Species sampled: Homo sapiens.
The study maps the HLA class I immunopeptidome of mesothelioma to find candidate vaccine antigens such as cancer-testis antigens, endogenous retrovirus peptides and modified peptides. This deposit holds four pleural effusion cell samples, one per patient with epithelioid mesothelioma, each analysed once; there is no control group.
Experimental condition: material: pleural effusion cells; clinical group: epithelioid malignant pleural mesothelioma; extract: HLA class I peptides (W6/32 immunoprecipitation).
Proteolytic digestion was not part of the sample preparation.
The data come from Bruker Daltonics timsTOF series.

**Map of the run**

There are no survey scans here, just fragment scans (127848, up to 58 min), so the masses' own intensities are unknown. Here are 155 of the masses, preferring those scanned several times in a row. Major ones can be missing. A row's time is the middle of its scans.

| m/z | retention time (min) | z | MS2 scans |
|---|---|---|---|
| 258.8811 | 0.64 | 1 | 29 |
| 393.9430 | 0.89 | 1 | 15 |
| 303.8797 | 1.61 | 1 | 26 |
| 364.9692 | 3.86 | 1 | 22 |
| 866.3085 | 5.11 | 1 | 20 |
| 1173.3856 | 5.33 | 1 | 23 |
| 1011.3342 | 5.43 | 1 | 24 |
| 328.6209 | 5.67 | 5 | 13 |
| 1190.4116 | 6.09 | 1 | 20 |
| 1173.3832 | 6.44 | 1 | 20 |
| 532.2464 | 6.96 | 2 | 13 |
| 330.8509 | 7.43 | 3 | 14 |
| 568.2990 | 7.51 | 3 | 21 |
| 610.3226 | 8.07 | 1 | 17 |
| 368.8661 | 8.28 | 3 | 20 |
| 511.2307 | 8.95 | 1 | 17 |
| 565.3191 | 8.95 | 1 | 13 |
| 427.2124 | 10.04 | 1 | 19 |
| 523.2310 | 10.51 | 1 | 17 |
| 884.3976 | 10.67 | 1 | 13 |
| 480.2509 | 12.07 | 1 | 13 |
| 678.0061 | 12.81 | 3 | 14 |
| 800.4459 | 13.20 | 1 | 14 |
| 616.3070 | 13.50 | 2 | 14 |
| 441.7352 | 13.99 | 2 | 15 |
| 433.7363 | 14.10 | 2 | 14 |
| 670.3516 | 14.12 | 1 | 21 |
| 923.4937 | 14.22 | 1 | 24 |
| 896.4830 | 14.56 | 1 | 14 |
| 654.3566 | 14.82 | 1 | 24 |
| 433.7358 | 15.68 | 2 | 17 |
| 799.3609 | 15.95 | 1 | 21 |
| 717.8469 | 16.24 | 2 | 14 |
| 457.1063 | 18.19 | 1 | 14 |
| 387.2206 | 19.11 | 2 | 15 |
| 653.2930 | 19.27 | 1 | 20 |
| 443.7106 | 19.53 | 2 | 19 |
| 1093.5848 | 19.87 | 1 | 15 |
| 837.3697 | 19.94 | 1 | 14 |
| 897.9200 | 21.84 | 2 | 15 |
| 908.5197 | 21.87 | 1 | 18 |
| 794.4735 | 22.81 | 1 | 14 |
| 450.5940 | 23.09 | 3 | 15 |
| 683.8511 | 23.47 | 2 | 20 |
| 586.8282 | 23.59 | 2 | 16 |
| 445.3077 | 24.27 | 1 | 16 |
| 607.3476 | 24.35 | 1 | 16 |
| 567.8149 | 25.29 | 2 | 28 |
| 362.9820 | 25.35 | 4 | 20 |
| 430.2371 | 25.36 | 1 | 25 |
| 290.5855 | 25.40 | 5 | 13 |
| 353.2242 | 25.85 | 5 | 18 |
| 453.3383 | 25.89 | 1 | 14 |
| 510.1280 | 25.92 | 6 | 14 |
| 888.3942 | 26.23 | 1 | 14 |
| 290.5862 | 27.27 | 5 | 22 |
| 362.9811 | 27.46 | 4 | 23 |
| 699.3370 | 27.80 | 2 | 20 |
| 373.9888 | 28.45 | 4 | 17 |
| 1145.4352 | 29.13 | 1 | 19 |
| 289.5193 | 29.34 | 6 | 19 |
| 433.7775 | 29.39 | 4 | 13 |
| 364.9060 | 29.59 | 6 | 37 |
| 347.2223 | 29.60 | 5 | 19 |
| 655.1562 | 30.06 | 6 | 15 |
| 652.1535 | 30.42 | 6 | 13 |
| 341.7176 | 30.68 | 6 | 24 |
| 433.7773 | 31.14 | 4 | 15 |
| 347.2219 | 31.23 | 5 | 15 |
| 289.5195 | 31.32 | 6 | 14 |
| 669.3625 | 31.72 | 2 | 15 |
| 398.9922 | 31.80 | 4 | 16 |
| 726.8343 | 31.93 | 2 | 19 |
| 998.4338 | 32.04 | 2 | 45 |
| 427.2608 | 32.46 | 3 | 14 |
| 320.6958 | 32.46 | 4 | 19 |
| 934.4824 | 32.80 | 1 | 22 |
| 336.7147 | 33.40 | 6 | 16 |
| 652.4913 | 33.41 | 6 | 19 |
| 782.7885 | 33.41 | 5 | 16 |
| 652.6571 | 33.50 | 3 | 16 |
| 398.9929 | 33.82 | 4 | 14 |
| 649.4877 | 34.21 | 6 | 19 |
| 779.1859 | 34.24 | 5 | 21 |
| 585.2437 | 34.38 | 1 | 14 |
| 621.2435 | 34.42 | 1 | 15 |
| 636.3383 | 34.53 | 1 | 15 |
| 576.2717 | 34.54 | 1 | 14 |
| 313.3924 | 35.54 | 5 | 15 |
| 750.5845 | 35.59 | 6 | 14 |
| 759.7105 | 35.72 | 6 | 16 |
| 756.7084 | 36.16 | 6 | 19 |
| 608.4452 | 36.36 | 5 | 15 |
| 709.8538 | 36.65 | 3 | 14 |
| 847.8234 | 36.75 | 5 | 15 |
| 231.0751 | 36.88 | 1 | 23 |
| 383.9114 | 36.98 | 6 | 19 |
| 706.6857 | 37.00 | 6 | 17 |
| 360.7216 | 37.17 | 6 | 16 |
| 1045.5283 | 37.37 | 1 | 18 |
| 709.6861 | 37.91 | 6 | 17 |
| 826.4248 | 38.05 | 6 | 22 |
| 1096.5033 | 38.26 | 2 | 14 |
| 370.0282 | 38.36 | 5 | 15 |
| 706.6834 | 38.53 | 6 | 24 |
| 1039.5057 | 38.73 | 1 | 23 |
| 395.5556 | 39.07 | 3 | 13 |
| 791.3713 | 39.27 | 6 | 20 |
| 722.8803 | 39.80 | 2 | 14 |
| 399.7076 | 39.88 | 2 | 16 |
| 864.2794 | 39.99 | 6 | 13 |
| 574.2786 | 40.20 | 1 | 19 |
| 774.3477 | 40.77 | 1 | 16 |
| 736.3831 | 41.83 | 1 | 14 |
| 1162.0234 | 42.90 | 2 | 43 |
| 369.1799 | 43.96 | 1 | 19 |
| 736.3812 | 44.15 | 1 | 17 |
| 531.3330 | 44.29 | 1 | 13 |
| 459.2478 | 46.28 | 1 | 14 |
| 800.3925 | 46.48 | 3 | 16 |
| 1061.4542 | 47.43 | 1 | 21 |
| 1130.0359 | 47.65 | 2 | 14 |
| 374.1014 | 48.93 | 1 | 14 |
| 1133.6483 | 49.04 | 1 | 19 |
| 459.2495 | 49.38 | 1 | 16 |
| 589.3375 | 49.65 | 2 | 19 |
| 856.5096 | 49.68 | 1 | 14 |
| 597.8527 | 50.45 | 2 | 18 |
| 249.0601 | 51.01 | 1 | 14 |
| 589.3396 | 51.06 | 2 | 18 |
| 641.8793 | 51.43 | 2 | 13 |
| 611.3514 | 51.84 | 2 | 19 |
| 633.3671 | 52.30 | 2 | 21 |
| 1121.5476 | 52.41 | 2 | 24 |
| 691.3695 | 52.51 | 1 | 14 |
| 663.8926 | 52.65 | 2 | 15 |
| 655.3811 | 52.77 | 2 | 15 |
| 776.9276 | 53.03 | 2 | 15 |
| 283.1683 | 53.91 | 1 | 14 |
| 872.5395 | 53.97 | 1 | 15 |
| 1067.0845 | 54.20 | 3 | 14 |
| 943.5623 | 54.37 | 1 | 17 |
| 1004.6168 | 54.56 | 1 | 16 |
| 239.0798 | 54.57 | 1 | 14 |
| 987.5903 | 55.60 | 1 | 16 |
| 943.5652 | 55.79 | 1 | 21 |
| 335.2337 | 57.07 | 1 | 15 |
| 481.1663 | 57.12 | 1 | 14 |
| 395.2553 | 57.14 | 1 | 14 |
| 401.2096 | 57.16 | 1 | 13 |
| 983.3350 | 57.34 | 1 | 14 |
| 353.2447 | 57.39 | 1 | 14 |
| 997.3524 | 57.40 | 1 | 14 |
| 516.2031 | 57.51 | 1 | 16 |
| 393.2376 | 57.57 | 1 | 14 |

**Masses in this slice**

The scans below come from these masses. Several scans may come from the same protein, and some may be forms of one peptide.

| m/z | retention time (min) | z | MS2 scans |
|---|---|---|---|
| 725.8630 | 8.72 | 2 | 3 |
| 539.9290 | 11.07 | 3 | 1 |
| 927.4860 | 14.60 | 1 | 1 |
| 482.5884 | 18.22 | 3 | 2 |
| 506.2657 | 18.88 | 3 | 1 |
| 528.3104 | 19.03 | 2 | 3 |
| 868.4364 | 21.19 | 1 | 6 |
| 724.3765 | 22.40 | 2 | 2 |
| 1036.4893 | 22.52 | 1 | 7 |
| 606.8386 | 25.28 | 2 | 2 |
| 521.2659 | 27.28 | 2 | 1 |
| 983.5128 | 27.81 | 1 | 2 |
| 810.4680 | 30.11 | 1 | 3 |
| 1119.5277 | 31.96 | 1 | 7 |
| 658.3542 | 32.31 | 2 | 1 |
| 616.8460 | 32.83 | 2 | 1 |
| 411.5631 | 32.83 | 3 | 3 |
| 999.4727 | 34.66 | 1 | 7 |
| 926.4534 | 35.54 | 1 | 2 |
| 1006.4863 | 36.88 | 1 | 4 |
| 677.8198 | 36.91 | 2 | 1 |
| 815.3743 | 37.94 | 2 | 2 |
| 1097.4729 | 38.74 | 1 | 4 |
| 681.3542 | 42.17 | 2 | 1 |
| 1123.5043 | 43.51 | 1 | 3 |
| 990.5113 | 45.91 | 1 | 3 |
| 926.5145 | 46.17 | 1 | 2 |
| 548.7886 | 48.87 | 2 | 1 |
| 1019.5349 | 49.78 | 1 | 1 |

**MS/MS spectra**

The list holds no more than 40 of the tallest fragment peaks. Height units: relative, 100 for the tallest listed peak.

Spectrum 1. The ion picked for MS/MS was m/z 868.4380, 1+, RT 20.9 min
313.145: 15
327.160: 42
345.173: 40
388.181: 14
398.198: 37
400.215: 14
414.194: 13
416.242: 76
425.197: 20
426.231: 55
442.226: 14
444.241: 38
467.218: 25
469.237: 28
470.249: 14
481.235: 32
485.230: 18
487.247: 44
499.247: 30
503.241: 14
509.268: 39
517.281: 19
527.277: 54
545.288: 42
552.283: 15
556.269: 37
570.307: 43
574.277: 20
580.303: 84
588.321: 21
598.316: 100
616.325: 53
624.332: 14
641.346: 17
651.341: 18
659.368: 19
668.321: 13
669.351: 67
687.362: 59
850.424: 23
Peak identities:
m/z 425.197: y(4)+
m/z 668.321: y(7)+
m/z 345.173: b(4)+
m/z 444.241: b(5)+
m/z 545.288: b(6)+
m/z 616.325: b(7)+
m/z 687.362: b(8)+
m/z 327.160: b(4)-H2O+
m/z 426.231: b(5)-H2O+
m/z 527.277: b(6)-H2O+
m/z 598.316: b(7)-H2O+
m/z 669.351: b(8)-H2O+
m/z 416.242: a(5)+
m/z 588.321: a(7)+
m/z 659.368: a(8)+
m/z 850.424: prec-H2O+
Candidate sequences:
1) SISGVTAAY	high

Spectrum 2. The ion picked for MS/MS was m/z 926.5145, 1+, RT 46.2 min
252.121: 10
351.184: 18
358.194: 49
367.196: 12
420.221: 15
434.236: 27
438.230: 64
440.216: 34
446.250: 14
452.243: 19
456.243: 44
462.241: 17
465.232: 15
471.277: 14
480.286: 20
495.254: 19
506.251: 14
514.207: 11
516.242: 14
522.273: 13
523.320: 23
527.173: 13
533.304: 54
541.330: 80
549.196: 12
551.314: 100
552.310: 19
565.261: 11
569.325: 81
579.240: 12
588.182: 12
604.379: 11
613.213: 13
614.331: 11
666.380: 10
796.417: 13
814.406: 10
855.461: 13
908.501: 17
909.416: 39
Peak identities:
m/z 358.194: y(3)+
m/z 471.277: y(4)+
m/z 456.243: b(5)+
m/z 569.325: b(6)+
m/z 666.380: b(7)+
m/z 438.230: b(5)-H2O+
m/z 551.314: b(6)-H2O+
m/z 541.330: a(6)+
m/z 908.501: prec-H2O+
m/z 552.310: b(6)-H2O+ M+1
Candidate sequences:
1) APTVSLPEL	medium
2) VEVQLPEL	very low

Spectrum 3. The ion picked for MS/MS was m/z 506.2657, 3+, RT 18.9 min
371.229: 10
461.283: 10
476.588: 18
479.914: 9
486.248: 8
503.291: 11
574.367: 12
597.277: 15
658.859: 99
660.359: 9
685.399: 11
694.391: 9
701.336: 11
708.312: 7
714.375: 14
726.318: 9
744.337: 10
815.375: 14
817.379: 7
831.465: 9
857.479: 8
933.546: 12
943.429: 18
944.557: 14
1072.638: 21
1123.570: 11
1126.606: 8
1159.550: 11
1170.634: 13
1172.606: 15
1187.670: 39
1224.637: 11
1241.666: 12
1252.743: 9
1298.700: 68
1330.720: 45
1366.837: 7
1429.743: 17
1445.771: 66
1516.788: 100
Peak identities:
m/z 461.283: y(3)+
m/z 574.367: y(4)+
m/z 831.465: y(6)+
m/z 944.557: y(7)+
m/z 1072.638: y(8)+
m/z 1187.670: y(9)+
m/z 658.859: y(10)++
m/z 815.375: b(7)+
m/z 943.429: b(8)+
m/z 685.399: y(5)-NH3+
m/z 1170.634: y(9)-NH3+
m/z 1298.700: y(10)-H2O+
m/z 714.375: y(11)-H2O++
m/z 1516.788: prec+
m/z 371.229: internal KLE
m/z 486.248: internal EDKL
Candidate sequences:
1) AEEDKLEQIKKW	high

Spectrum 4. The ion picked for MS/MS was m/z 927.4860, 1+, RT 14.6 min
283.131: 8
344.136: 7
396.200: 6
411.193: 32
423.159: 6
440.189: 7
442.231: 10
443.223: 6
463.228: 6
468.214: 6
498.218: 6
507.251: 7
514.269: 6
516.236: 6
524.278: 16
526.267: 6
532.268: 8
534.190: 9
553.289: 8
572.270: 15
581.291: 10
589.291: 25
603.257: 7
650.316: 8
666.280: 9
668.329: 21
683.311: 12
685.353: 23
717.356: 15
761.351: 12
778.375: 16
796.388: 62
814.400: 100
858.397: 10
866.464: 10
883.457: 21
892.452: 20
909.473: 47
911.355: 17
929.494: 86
Peak identities:
m/z 532.268: y(5)+
m/z 589.291: y(6)+
m/z 717.356: y(7)+
m/z 814.400: y(8)+
m/z 524.278: b(5)+
m/z 581.291: b(6)+
m/z 668.329: b(7)+
m/z 796.388: b(8)+
m/z 572.270: y(6)-NH3+
m/z 507.251: b(5)-NH3+
m/z 650.316: b(7)-H2O+
m/z 778.375: b(8)-H2O+
m/z 909.473: prec-H2O+
m/z 411.193: internal PQGQ
m/z 468.214: internal PQGQG
Candidate sequences:
1) LPQGQGSQL	high

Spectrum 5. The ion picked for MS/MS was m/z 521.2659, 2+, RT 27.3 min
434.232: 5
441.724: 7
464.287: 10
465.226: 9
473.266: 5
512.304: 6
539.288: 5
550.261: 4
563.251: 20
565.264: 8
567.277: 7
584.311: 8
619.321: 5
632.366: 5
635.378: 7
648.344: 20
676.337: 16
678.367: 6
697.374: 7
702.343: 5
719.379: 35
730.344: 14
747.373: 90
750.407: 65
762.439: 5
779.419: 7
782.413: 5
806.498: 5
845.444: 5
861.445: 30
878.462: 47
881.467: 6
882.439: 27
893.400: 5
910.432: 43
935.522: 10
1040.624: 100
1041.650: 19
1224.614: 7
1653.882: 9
Peak identities:
m/z 635.378: y(5)+
m/z 750.407: y(6)+
m/z 878.462: y(7)+
m/z 563.251: b(4)+
m/z 676.337: b(5)+
m/z 747.373: b(6)+
m/z 910.432: b(7)+
m/z 861.445: y(7)-NH3+
m/z 730.344: b(6)-NH3+
m/z 893.400: b(7)-NH3+
m/z 648.344: a(5)+
m/z 719.379: a(6)+
m/z 882.439: a(7)+
Candidate sequences:
1) YQDRLAYL	high

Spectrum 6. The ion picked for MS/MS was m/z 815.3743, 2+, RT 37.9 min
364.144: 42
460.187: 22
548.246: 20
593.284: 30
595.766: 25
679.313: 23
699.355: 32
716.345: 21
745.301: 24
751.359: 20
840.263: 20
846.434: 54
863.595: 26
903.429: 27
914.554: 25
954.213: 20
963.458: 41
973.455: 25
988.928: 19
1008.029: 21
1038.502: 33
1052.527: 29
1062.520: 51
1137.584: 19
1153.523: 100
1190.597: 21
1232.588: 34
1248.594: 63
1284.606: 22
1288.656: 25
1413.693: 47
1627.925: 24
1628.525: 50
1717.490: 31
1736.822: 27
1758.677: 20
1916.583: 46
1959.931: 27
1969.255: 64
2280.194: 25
Peak identities:
m/z 1038.502: y(8)+
m/z 1153.523: y(9)+
m/z 1413.693: y(11)+
m/z 364.144: b(3)+
m/z 679.313: b(6)+
m/z 963.458: b(8)+
m/z 1062.520: b(9)+
m/z 1248.594: b(10)+
m/z 716.345: b(12)-NH3++
Candidate sequences:
1) SEFIDSQRVWAEY	high

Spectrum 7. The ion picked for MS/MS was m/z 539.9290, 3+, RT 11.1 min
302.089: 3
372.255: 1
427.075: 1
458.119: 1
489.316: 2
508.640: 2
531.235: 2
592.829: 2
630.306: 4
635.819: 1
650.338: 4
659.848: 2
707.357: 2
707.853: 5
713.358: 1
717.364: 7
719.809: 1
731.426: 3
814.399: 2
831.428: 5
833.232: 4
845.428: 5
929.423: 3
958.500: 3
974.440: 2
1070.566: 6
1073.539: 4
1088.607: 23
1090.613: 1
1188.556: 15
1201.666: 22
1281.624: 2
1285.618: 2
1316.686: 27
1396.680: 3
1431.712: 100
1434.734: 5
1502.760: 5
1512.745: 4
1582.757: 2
Peak identities:
m/z 372.255: y(3)+
m/z 731.426: y(6)+
m/z 1088.607: y(9)+
m/z 1201.666: y(10)+
m/z 1316.686: y(11)+
m/z 1431.712: y(12)+
m/z 1502.760: y(13)+
m/z 302.089: b(3)+
m/z 1070.566: y(9)-H2O+
m/z 592.829: y(10)-NH3++
m/z 650.338: y(11)-NH3++
m/z 707.357: y(12)-H2O++
m/z 707.853: y(12)-NH3++
Candidate sequences:
1) DADDINSRVEMKPK	fairly high

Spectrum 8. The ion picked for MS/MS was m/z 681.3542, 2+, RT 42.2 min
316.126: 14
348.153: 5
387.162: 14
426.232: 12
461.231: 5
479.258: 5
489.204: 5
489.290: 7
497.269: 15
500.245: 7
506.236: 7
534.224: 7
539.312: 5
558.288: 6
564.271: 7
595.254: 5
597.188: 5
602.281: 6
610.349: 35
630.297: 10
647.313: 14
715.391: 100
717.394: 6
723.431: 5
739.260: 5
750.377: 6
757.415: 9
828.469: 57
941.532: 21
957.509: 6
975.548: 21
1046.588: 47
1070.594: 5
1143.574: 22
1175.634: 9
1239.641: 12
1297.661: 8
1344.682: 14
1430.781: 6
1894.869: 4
Peak identities:
m/z 489.290: y(5)+
m/z 715.391: y(7)+
m/z 828.469: y(8)+
m/z 975.548: y(9)+
m/z 1046.588: y(10)+
m/z 1175.634: y(11)+
m/z 316.126: b(2)+
m/z 387.162: b(3)+
m/z 534.224: b(4)+
m/z 647.313: b(5)+
m/z 1143.574: b(10)+
m/z 957.509: y(9)-H2O+
m/z 479.258: y(9)-H2O++
m/z 1239.641: b(11)-NH3+
m/z 506.236: a(4)+
m/z 348.153: internal EAF
m/z 426.232: internal PEAK
m/z 461.231: internal EAFL
m/z 497.269: internal PEAKA
m/z 610.349: internal PEAKAI
Candidate sequences:
1) WEAFLPEAKAIS	high

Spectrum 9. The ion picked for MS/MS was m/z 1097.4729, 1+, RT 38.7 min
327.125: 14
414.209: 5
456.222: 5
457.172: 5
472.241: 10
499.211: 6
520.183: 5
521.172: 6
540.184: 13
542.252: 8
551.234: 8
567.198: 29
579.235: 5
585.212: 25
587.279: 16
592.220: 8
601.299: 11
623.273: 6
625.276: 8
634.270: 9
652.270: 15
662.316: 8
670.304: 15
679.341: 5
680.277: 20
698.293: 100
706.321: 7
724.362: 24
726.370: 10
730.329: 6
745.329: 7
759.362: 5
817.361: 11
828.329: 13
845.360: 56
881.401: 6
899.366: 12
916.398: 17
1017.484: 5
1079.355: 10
Peak identities:
m/z 724.362: y(6)+
m/z 585.212: b(5)+
m/z 698.293: b(6)+
m/z 845.360: b(7)+
m/z 916.398: b(8)+
m/z 567.198: b(5)-H2O+
m/z 680.277: b(6)-H2O+
m/z 828.329: b(7)-NH3+
m/z 899.366: b(8)-NH3+
m/z 670.304: a(6)+
m/z 817.361: a(7)+
m/z 327.125: internal DPN
Candidate sequences:
1) EEDPNIFAY	medium
2) DEDPQLFAY	very low

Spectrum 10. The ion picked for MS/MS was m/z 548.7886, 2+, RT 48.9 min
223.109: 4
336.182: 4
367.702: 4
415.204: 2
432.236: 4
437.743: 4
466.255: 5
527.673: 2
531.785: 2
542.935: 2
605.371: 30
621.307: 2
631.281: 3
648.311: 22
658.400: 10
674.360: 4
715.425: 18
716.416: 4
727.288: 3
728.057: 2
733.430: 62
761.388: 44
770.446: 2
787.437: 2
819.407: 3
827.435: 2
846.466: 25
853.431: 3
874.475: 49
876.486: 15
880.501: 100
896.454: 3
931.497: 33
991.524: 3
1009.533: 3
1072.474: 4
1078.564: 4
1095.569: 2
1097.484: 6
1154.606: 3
Peak identities:
m/z 223.109: y(2)+
m/z 336.182: y(3)+
m/z 605.371: y(5)+
m/z 733.430: y(6)+
m/z 880.501: y(7)+
m/z 1009.533: y(8)+
m/z 648.311: b(5)+
m/z 761.388: b(6)+
m/z 874.475: b(7)+
m/z 437.743: b(7)++
m/z 931.497: b(8)+
m/z 466.255: b(8)++
m/z 716.416: y(6)-NH3+
m/z 432.236: y(7)-NH3++
m/z 991.524: y(8)-H2O+
m/z 631.281: b(5)-NH3+
Candidate sequences:
1) SEFQRLLGF	high

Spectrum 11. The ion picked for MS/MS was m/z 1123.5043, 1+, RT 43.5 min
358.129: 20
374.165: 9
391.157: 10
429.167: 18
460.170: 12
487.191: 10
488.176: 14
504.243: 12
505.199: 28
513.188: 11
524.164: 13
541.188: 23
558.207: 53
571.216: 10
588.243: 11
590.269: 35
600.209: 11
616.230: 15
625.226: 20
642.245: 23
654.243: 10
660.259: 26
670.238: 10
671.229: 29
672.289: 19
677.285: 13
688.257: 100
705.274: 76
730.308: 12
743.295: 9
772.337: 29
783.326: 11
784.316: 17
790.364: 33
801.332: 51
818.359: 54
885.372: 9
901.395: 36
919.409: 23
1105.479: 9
Peak identities:
m/z 429.167: b(4)+
m/z 558.207: b(5)+
m/z 705.274: b(6)+
m/z 818.359: b(7)+
m/z 919.409: b(8)+
m/z 541.188: b(5)-NH3+
m/z 801.332: b(7)-NH3+
m/z 901.395: b(8)-H2O+
m/z 677.285: a(6)+
m/z 790.364: a(7)+
m/z 1105.479: prec-H2O+
m/z 358.129: internal ENN
m/z 391.157: internal NEF
m/z 504.243: internal NEFI
m/z 505.199: internal NNEF
Candidate sequences:
1) AENNEFITW	high

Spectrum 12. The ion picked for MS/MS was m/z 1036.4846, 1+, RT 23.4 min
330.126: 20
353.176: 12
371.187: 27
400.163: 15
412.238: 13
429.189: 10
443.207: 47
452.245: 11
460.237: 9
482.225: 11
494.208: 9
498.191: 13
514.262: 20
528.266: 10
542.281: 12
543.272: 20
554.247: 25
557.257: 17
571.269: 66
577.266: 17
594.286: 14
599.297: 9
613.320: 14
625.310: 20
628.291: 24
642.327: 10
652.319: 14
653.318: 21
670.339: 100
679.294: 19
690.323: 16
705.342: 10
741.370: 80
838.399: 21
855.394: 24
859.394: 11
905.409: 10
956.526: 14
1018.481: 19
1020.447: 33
Peak identities:
m/z 594.286: y(5)+
m/z 330.126: b(3)+
m/z 443.207: b(4)+
m/z 571.269: b(5)+
m/z 670.339: b(6)+
m/z 741.370: b(7)+
m/z 855.394: b(8)+
m/z 577.266: y(5)-NH3+
m/z 690.323: y(6)-NH3+
m/z 554.247: b(5)-NH3+
m/z 652.319: b(6)-H2O+
m/z 653.318: b(6)-NH3+
m/z 838.399: b(8)-NH3+
m/z 543.272: a(5)+
m/z 1018.481: prec-H2O+
m/z 353.176: internal ELQ-H2O
m/z 371.187: internal ELQ
Candidate sequences:
1) AEELQVANY	high

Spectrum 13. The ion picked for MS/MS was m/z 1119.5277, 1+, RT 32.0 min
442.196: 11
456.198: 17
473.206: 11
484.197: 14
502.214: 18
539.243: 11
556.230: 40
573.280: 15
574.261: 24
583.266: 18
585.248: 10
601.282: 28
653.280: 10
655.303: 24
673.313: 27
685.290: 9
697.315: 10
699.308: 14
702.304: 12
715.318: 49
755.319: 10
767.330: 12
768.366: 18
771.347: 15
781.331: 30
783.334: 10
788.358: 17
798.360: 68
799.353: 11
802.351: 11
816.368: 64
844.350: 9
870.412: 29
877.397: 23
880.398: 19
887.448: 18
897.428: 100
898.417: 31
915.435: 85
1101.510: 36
Peak identities:
m/z 877.397: y(8)+
m/z 502.214: b(5)+
m/z 601.282: b(6)+
m/z 715.318: b(7)+
m/z 816.368: b(8)+
m/z 915.435: b(9)+
m/z 484.197: b(5)-H2O+
m/z 583.266: b(6)-H2O+
m/z 697.315: b(7)-H2O+
m/z 798.360: b(8)-H2O+
m/z 799.353: b(8)-NH3+
m/z 897.428: b(9)-H2O+
m/z 898.417: b(9)-NH3+
m/z 573.280: a(6)+
m/z 887.448: a(9)+
m/z 1101.510: prec-H2O+
Candidate sequences:
1) LESGDVNTVW	high

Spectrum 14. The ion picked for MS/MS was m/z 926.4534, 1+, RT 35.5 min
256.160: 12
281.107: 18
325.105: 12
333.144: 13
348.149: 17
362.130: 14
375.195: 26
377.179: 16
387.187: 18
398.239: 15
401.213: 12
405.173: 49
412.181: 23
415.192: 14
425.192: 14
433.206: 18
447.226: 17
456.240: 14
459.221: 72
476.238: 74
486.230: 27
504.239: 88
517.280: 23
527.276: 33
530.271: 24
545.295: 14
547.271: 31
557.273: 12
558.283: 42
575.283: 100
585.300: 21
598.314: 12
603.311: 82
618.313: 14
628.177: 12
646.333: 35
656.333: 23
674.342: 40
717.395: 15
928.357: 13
Peak identities:
m/z 348.149: b(3)+
m/z 405.173: b(4)+
m/z 504.239: b(5)+
m/z 603.311: b(6)+
m/z 674.342: b(7)+
m/z 486.230: b(5)-H2O+
m/z 585.300: b(6)-H2O+
m/z 656.333: b(7)-H2O+
m/z 377.179: a(4)+
m/z 476.238: a(5)+
m/z 256.160: internal GVV
m/z 433.206: internal EFGV
Candidate sequences:
1) AEFGVVAAY	high

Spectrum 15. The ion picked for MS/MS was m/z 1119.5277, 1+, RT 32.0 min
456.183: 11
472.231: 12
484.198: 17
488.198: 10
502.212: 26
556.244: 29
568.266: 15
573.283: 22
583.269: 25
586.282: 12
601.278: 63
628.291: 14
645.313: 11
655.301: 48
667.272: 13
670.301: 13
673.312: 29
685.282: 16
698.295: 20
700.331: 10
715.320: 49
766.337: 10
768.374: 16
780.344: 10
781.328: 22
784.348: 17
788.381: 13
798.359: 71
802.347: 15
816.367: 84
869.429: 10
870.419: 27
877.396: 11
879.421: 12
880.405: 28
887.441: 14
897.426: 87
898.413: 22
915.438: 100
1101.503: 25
The same precursor as scan 13 and at about the same time. Shared peaks include that scan's b(5)+, b(6)+, b(7)+, b(8)+, b(9)+ and y(8)+.
Peak identities:
m/z 877.396: y(8)+
m/z 502.212: b(5)+
m/z 601.278: b(6)+
m/z 715.320: b(7)+
m/z 816.367: b(8)+
m/z 915.438: b(9)+
m/z 484.198: b(5)-H2O+
m/z 583.269: b(6)-H2O+
m/z 698.295: b(7)-NH3+
m/z 798.359: b(8)-H2O+
m/z 897.426: b(9)-H2O+
m/z 898.413: b(9)-NH3+
m/z 573.283: a(6)+
m/z 788.381: a(8)+
m/z 887.441: a(9)+
m/z 1101.503: prec-H2O+
Candidate sequences:
1) LESGDVNTVW	high

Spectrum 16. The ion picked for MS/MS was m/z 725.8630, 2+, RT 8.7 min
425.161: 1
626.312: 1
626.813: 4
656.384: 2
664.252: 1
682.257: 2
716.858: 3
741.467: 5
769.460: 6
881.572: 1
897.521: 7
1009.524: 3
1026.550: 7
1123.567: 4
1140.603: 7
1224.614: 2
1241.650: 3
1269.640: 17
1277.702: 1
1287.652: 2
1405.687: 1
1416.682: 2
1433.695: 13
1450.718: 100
Peak identities:
m/z 425.161: y(3)+
m/z 682.257: y(5)+
m/z 656.384: b(6)+
m/z 769.460: b(7)+
m/z 897.521: b(8)+
m/z 1026.550: b(9)+
m/z 1140.603: b(10)+
m/z 1269.640: b(11)+
m/z 664.252: y(5)-H2O+
m/z 1009.524: b(9)-NH3+
m/z 1123.567: b(10)-NH3+
m/z 626.312: b(11)-H2O++
m/z 626.813: b(11)-NH3++
m/z 741.467: a(7)+
m/z 1241.650: a(11)+
m/z 716.858: prec-H2O++
m/z 1450.718: prec+
Candidate sequences:
1) RVKGTNIQENEY	high

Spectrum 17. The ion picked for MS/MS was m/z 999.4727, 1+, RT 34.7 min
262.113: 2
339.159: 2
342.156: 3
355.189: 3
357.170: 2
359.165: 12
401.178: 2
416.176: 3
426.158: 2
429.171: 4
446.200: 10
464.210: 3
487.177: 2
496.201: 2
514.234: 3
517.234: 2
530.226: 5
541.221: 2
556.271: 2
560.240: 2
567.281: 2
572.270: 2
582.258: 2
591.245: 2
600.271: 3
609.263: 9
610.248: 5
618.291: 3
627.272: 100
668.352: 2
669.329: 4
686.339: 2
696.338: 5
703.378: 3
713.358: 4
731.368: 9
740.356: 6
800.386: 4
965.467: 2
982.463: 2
Peak identities:
m/z 416.176: y(3)+
m/z 530.226: y(4)+
m/z 627.272: y(5)+
m/z 740.356: y(6)+
m/z 731.368: b(7)+
m/z 609.263: y(5)-H2O+
m/z 610.248: y(5)-NH3+
m/z 713.358: b(7)-H2O+
m/z 800.386: b(8)-H2O+
m/z 703.378: a(7)+
m/z 262.113: internal NF
m/z 359.165: internal PNF
m/z 446.200: internal PNFS
Candidate sequences:
1) ATSIPNFSY	high

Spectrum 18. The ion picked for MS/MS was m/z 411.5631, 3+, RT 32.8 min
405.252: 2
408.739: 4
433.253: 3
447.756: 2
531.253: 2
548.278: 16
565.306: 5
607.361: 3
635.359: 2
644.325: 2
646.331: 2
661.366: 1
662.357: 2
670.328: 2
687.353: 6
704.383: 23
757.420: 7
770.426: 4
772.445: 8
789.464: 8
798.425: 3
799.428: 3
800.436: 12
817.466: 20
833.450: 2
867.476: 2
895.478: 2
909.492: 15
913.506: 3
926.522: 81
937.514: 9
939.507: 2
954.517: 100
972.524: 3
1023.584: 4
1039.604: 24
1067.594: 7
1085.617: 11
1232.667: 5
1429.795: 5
Peak identities:
m/z 800.436: y(6)+
m/z 913.506: y(7)+
m/z 433.253: b(3)+
m/z 548.278: b(4)+
m/z 704.383: b(5)+
m/z 817.466: b(6)+
m/z 954.517: b(7)+
m/z 1067.594: b(8)+
m/z 531.253: b(4)-NH3+
m/z 687.353: b(5)-NH3+
m/z 937.514: b(7)-NH3+
m/z 405.252: a(3)+
m/z 789.464: a(6)+
m/z 926.522: a(7)+
m/z 1039.604: a(8)+
m/z 1232.667: prec+
Candidate sequences:
1) RYIDRIHIF	high

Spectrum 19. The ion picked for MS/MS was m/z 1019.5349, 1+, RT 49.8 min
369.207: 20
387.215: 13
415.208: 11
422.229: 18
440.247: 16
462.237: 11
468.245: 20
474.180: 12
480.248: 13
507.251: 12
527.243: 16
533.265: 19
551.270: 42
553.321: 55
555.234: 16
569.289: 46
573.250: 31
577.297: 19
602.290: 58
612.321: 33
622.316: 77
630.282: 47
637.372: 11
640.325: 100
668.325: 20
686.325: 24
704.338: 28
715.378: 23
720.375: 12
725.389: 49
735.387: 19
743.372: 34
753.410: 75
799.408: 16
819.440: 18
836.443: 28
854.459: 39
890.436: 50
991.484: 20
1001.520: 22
Peak identities:
m/z 468.245: b(5)+
m/z 569.289: b(6)+
m/z 640.325: b(7)+
m/z 753.410: b(8)+
m/z 854.459: b(9)+
m/z 551.270: b(6)-H2O+
m/z 622.316: b(7)-H2O+
m/z 836.443: b(9)-H2O+
m/z 440.247: a(5)+
m/z 1001.520: prec-H2O+
m/z 369.207: internal GPIT
m/z 387.215: internal TALT
Candidate sequences:
1) AEGPITALTF	high

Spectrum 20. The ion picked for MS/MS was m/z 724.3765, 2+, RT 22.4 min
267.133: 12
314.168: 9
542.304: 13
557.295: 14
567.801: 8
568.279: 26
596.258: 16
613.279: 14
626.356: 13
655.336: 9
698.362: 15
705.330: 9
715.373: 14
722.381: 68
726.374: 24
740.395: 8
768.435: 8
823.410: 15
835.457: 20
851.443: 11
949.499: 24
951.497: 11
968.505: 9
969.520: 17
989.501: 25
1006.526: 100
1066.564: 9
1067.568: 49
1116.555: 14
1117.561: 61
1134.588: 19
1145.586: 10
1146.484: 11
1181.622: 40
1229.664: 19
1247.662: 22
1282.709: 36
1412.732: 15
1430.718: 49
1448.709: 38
Peak identities:
m/z 267.133: y(2)+
m/z 722.381: y(6)+
m/z 835.457: y(7)+
m/z 949.499: y(8)+
m/z 1006.526: y(9)+
m/z 1134.588: y(10)+
m/z 567.801: y(10)++
m/z 1247.662: y(11)+
m/z 314.168: b(3)+
m/z 613.279: b(6)+
m/z 726.374: b(7)+
m/z 968.505: b(9)+
m/z 1067.568: b(10)+
m/z 1181.622: b(11)+
m/z 989.501: y(9)-NH3+
m/z 1116.555: y(10)-H2O+
m/z 1117.561: y(10)-NH3+
m/z 1229.664: y(11)-H2O+
m/z 596.258: b(6)-NH3+
m/z 823.410: b(8)-NH3+
m/z 951.497: b(9)-NH3+
m/z 715.373: prec-H2O++
Candidate sequences:
1) AEIQGNINKVNTF	high

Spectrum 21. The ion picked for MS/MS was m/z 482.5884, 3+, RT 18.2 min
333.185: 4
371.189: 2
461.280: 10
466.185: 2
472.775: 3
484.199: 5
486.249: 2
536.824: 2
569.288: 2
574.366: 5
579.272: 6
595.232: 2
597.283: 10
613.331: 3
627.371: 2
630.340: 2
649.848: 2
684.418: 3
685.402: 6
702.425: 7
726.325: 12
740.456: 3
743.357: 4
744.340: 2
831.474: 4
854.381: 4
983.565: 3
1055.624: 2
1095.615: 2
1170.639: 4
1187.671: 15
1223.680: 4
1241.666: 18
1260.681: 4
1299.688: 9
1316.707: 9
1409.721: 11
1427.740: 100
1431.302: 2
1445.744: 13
Against scan 3, the neutral mass is about 71.03 Da lighter. Shared peaks include that scan's y(3)+, y(4)+, y(6)+ and y(9)+. Moved by the same mass: that scan's b(7)+ to 744.340 (b(6)+ here).
Peak identities:
m/z 333.185: y(2)+
m/z 461.280: y(3)+
m/z 574.366: y(4)+
m/z 702.425: y(5)+
m/z 831.474: y(6)+
m/z 472.775: y(7)++
m/z 536.824: y(8)++
m/z 1187.671: y(9)+
m/z 1316.707: y(10)+
m/z 744.340: b(6)+
m/z 1241.666: b(10)+
m/z 685.402: y(5)-NH3+
m/z 1055.624: y(8)-NH3+
m/z 1170.639: y(9)-NH3+
m/z 1299.688: y(10)-NH3+
m/z 649.848: y(10)-H2O++
m/z 484.199: b(4)-H2O+
m/z 597.283: b(5)-H2O+
m/z 726.325: b(6)-H2O+
m/z 854.381: b(7)-H2O+
m/z 1445.744: prec+
m/z 371.189: internal LEQ
m/z 486.249: internal EDKL
Candidate sequences:
1) EEDKLEQIKKW	high

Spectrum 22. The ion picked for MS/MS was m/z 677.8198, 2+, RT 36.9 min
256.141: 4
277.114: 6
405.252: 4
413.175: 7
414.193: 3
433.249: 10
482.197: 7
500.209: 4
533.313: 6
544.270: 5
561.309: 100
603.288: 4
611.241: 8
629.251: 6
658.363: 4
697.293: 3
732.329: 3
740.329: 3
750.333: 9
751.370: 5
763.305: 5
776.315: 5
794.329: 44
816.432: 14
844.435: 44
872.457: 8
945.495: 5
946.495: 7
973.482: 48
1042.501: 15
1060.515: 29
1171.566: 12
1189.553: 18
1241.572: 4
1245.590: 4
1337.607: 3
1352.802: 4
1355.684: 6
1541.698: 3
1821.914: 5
Peak identities:
m/z 794.329: y(6)+
m/z 433.249: b(3)+
m/z 561.309: b(4)+
m/z 658.363: b(5)+
m/z 844.435: b(6)+
m/z 973.482: b(7)+
m/z 1060.515: b(8)+
m/z 1189.553: b(9)+
m/z 277.114: y(2)-H2O+
m/z 776.315: y(6)-H2O+
m/z 1042.501: b(8)-H2O+
m/z 405.252: a(3)+
m/z 533.313: a(4)+
m/z 945.495: a(7)+
m/z 413.175: internal PWE
m/z 500.209: internal PWES
m/z 629.251: internal PWESE
Candidate sequences:
1) RYIQPWESEF	high

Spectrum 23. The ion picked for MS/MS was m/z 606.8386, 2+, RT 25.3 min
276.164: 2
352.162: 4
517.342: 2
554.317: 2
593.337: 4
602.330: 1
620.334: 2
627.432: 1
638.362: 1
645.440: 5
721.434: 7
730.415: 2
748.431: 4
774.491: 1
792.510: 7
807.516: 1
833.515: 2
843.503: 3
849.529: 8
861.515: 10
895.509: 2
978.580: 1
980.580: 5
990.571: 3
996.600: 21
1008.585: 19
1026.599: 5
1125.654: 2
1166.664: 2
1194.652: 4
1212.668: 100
Peak identities:
m/z 352.162: y(2)+
m/z 593.337: y(4)+
m/z 721.434: y(5)+
m/z 849.529: y(6)+
m/z 996.600: y(7)+
m/z 1125.654: y(8)+
m/z 620.334: b(5)+
m/z 748.431: b(6)+
m/z 861.515: b(7)+
m/z 1008.585: b(8)+
m/z 554.317: y(8)-H2O++
m/z 602.330: b(5)-H2O+
m/z 730.415: b(6)-H2O+
m/z 843.503: b(7)-H2O+
m/z 990.571: b(8)-H2O+
m/z 833.515: a(7)+
m/z 980.580: a(8)+
m/z 1212.668: prec+
m/z 517.342: internal KKLF
Candidate sequences:
1) SEFKKKLFW	high

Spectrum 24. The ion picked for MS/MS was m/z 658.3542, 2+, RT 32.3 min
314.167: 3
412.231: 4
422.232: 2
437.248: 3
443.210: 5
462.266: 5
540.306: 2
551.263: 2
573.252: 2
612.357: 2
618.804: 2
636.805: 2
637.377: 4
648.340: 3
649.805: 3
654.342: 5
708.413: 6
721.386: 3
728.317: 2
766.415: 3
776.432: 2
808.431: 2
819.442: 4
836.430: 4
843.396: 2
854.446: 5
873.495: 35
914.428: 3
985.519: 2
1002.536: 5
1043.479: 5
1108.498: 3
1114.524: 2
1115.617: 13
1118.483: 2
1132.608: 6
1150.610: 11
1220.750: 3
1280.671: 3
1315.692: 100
Peak identities:
m/z 462.266: y(4)+
m/z 648.340: y(5)+
m/z 776.432: y(6)+
m/z 873.495: y(7)+
m/z 437.248: y(7)++
m/z 1002.536: y(8)+
m/z 1115.617: y(9)+
m/z 314.167: b(3)+
m/z 443.210: b(4)+
m/z 854.446: b(7)+
m/z 540.306: b(9)++
m/z 1150.610: b(10)+
m/z 985.519: y(8)-NH3+
m/z 836.430: b(7)-H2O+
m/z 1132.608: b(10)-H2O+
m/z 1315.692: prec+
m/z 412.231: internal PKW
m/z 637.377: internal PKWPK
m/z 708.413: internal PKWPKA
Candidate sequences:
1) AELEPKWPKAF	high

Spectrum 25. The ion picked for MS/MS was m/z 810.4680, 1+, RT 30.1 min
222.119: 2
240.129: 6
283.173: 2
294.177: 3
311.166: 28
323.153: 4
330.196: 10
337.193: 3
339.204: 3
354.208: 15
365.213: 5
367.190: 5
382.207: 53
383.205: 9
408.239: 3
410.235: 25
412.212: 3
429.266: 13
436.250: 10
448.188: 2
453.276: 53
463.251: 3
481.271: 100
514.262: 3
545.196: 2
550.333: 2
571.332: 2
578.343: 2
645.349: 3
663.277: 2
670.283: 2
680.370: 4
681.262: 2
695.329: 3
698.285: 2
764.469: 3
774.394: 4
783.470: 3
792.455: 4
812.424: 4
Peak identities:
m/z 330.196: y(3)+
m/z 429.266: y(4)+
m/z 571.332: y(6)+
m/z 240.129: b(3)+
m/z 311.166: b(4)+
m/z 382.207: b(5)+
m/z 481.271: b(6)+
m/z 463.251: b(6)-H2O+
m/z 283.173: a(4)+
m/z 354.208: a(5)+
m/z 453.276: a(6)+
m/z 792.455: prec-H2O+
m/z 410.235: internal PAAAV
m/z 383.205: b(5)+ M+1
Candidate sequences:
1) APAAAVPTL	high

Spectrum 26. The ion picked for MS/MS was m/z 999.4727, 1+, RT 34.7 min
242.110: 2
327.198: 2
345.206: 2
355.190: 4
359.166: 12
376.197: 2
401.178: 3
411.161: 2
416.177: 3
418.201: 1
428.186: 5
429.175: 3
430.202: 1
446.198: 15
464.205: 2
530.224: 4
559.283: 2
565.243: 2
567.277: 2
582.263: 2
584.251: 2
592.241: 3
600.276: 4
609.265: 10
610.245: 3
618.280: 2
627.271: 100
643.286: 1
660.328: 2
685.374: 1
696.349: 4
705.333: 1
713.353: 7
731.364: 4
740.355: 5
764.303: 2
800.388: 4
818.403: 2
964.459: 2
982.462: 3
Same precursor as scan 17 and at about the same time. The peaks in common include scan 17's b(7)+, y(3)+, y(4)+, y(5)+ and y(6)+.
Peak identities:
m/z 416.177: y(3)+
m/z 530.224: y(4)+
m/z 627.271: y(5)+
m/z 740.355: y(6)+
m/z 731.364: b(7)+
m/z 818.403: b(8)+
m/z 609.265: y(5)-H2O+
m/z 610.245: y(5)-NH3+
m/z 355.190: b(4)-H2O+
m/z 567.277: b(6)-NH3+
m/z 713.353: b(7)-H2O+
m/z 800.388: b(8)-H2O+
m/z 359.166: internal PNF
m/z 446.198: internal PNFS
Candidate sequences:
1) ATSIPNFSY	high

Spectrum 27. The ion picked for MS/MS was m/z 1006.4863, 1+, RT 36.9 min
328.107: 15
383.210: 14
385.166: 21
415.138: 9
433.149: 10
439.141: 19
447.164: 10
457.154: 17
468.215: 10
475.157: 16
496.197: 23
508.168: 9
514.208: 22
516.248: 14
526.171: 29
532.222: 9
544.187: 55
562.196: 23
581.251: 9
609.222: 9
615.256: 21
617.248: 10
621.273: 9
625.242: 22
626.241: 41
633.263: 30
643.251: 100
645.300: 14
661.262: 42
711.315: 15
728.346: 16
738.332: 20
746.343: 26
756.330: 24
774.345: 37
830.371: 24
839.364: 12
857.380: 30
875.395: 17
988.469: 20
Peak identities:
m/z 475.157: b(4)+
m/z 562.196: b(5)+
m/z 661.262: b(6)+
m/z 774.345: b(7)+
m/z 875.395: b(8)+
m/z 457.154: b(4)-H2O+
m/z 544.187: b(5)-H2O+
m/z 643.251: b(6)-H2O+
m/z 756.330: b(7)-H2O+
m/z 857.380: b(8)-H2O+
m/z 447.164: a(4)+
m/z 633.263: a(6)+
m/z 746.343: a(7)+
m/z 988.469: prec-H2O+
m/z 433.149: internal ESES
Candidate sequences:
1) EESESVLTL	high

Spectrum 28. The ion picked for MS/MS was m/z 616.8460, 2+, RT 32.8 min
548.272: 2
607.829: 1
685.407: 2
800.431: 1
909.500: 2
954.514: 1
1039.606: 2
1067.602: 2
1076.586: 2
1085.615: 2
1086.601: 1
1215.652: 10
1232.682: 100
The same neutral mass as scan 18, in a different charge state and at about the same time. The peaks in common include scan 18's b(4)+, b(7)+, b(8)+ and y(6)+.
Peak identities:
m/z 685.407: y(5)+
m/z 800.431: y(6)+
m/z 1076.586: y(8)+
m/z 548.272: b(4)+
m/z 954.514: b(7)+
m/z 1067.602: b(8)+
m/z 1039.606: a(8)+
m/z 607.829: prec-H2O++
m/z 1232.682: prec+
Candidate sequences:
1) RYIDRIHIF	fairly high

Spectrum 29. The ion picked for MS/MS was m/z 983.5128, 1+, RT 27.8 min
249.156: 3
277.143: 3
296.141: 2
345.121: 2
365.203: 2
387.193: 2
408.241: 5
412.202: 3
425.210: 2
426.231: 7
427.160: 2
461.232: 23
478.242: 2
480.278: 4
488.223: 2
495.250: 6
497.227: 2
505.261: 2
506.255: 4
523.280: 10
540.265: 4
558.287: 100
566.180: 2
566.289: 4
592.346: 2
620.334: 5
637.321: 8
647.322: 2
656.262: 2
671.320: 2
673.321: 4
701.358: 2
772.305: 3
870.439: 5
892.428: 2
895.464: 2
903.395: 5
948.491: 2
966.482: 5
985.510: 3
Peak identities:
m/z 461.232: y(4)+
m/z 558.287: y(5)+
m/z 870.439: y(8)+
m/z 426.231: b(4)+
m/z 523.280: b(5)+
m/z 620.334: b(6)+
m/z 506.255: b(5)-NH3+
m/z 592.346: a(6)+
m/z 966.482: prec-NH3+
Candidate sequences:
1) IPTNPPPTF	high

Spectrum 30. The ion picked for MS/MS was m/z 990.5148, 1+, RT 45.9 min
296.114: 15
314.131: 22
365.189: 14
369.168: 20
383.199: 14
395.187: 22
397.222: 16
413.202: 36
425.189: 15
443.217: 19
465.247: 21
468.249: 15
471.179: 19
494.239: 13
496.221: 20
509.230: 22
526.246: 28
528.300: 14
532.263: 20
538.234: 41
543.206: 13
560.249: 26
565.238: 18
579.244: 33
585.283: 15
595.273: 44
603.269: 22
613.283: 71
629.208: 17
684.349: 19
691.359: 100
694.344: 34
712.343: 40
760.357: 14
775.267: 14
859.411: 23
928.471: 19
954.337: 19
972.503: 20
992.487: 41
Peak identities:
m/z 691.359: y(6)+
m/z 526.246: b(5)+
m/z 613.283: b(6)+
m/z 712.343: b(7)+
m/z 859.411: b(8)+
m/z 585.283: a(6)+
m/z 684.349: a(7)+
m/z 972.503: prec-H2O+
m/z 314.131: internal PES
m/z 413.202: internal VPES
Candidate sequences:
1) AEVPESVFL	high

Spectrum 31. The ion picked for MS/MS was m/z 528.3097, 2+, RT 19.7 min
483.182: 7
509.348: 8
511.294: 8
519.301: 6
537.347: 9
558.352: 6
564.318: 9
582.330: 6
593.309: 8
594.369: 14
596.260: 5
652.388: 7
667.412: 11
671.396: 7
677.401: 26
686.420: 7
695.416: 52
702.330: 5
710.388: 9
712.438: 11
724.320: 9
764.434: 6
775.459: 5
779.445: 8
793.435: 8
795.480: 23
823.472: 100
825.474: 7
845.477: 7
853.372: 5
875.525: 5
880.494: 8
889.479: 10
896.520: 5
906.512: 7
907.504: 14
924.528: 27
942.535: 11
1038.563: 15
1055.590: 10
Peak identities:
m/z 845.477: y(8)+
m/z 942.535: y(9)+
m/z 537.347: b(5)+
m/z 594.369: b(6)+
m/z 695.416: b(7)+
m/z 823.472: b(8)+
m/z 924.528: b(9)+
m/z 677.401: b(7)-H2O+
m/z 906.512: b(9)-H2O+
m/z 907.504: b(9)-NH3+
m/z 509.348: a(5)+
m/z 667.412: a(7)+
m/z 795.480: a(8)+
m/z 896.520: a(9)+
m/z 519.301: prec-H2O++
m/z 582.330: internal PRAVGT
Candidate sequences:
1) LPRAVGTQTL	high

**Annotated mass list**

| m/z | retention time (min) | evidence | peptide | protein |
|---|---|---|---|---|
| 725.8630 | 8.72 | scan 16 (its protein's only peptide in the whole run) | RVKGTNIQENEY | PELO (rests on one peptide) |
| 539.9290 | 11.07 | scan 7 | DADDINSRVEMKPK | AQP1 |
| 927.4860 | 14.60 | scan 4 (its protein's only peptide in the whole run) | LPQGQGSQL | TNKS1BP1 (rests on one peptide) |
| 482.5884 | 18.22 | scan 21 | EEDKLEQIKKW | P4HA1 |
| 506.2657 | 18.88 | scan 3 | AEEDKLEQIKKW | P4HA1 |
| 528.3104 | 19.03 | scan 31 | LPRAVGTQTL | SNX1 |
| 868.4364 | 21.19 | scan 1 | SISGVTAAY | IQGAP1 |
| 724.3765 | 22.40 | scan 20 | AEIQGNINKVNTF | IQGAP1 |
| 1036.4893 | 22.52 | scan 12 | AEELQVANY | P4HA1 |
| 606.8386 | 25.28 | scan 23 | SEFKKKLFW | AQP1 |
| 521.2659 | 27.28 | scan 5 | YQDRLAYL | IQGAP1 |
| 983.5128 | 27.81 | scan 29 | IPTNPPPTF | STK3 (or a close relative) |
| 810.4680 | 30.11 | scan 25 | APAAAVPTL | CCNDBP1 |
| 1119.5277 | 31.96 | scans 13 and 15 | LESGDVNTVW | IQGAP1 |
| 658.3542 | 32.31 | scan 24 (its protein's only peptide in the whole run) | AELEPKWPKAF | MGAT1 (rests on one peptide) |
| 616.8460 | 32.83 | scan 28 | RYIDRIHIF | PRPF8 |
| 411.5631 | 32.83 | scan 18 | RYIDRIHIF | PRPF8 |
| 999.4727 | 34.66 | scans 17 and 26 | ATSIPNFSY | PAIP1 |
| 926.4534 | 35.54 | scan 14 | AEFGVVAAY | TNFAIP2 |
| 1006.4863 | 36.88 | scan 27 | EESESVLTL | PPP3CA (or a close relative) |
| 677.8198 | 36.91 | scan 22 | RYIQPWESEF | PRPF8 |
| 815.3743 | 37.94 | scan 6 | SEFIDSQRVWAEY | PRPF8 |
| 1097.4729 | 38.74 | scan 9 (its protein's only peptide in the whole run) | EEDPNIFAY (uncertain) | METTL6, if the peptide is right (rests on one peptide) |
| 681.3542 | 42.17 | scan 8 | WEAFLPEAKAIS | SNX1 |
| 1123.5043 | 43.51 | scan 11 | AENNEFITW | IQGAP1 |
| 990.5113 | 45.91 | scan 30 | AEVPESVFL | TNFAIP2 |
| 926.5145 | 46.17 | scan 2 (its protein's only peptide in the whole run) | APTVSLPEL (uncertain) | TSTD1, if the peptide is right (rests on one peptide) |
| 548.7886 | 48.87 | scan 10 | SEFQRLLGF | ILRUN |
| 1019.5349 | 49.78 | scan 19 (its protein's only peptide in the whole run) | AEGPITALTF | SLC12A9 (rests on one peptide) |

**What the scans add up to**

- Scans 1, 5, 11, 13, 15 and 20: 5 peptides of Ras GTPase-activating-like protein IQGAP1 (IQGAP1, P46940). These scans cover residues 294-306, 467-476, 510-518, 728-736 and 795-802 of its 1657 residues.
- Scans 3, 12 and 21: 3 peptides of Prolyl 4-hydroxylase subunit alpha-1 (P4HA1, P13674). These scans cover residues 48-59 and 412-420 of its 534 residues.
- Scans 6, 18, 22 and 28: 3 peptides of Pre-mRNA-processing-splicing factor 8 (PRPF8, Q6P2Q9). These scans cover residues 1090-1098 and 1370-1389 of its 2335 residues.
- Scans 7 and 23: 2 peptides of Aquaporin-1 (AQP1, P29972). These scans cover residues 3-11 and 256-269 of its 269 residues.
- Scans 8 and 31: 2 peptides of Sorting nexin-1 (SNX1, Q13596). These scans cover residues 270-279 and 511-522 of its 522 residues.
- Scans 14 and 30: 2 peptides of Tumor necrosis factor alpha-induced protein 2 (TNFAIP2, Q03169). These scans cover residues 210-218 and 241-249 of its 654 residues.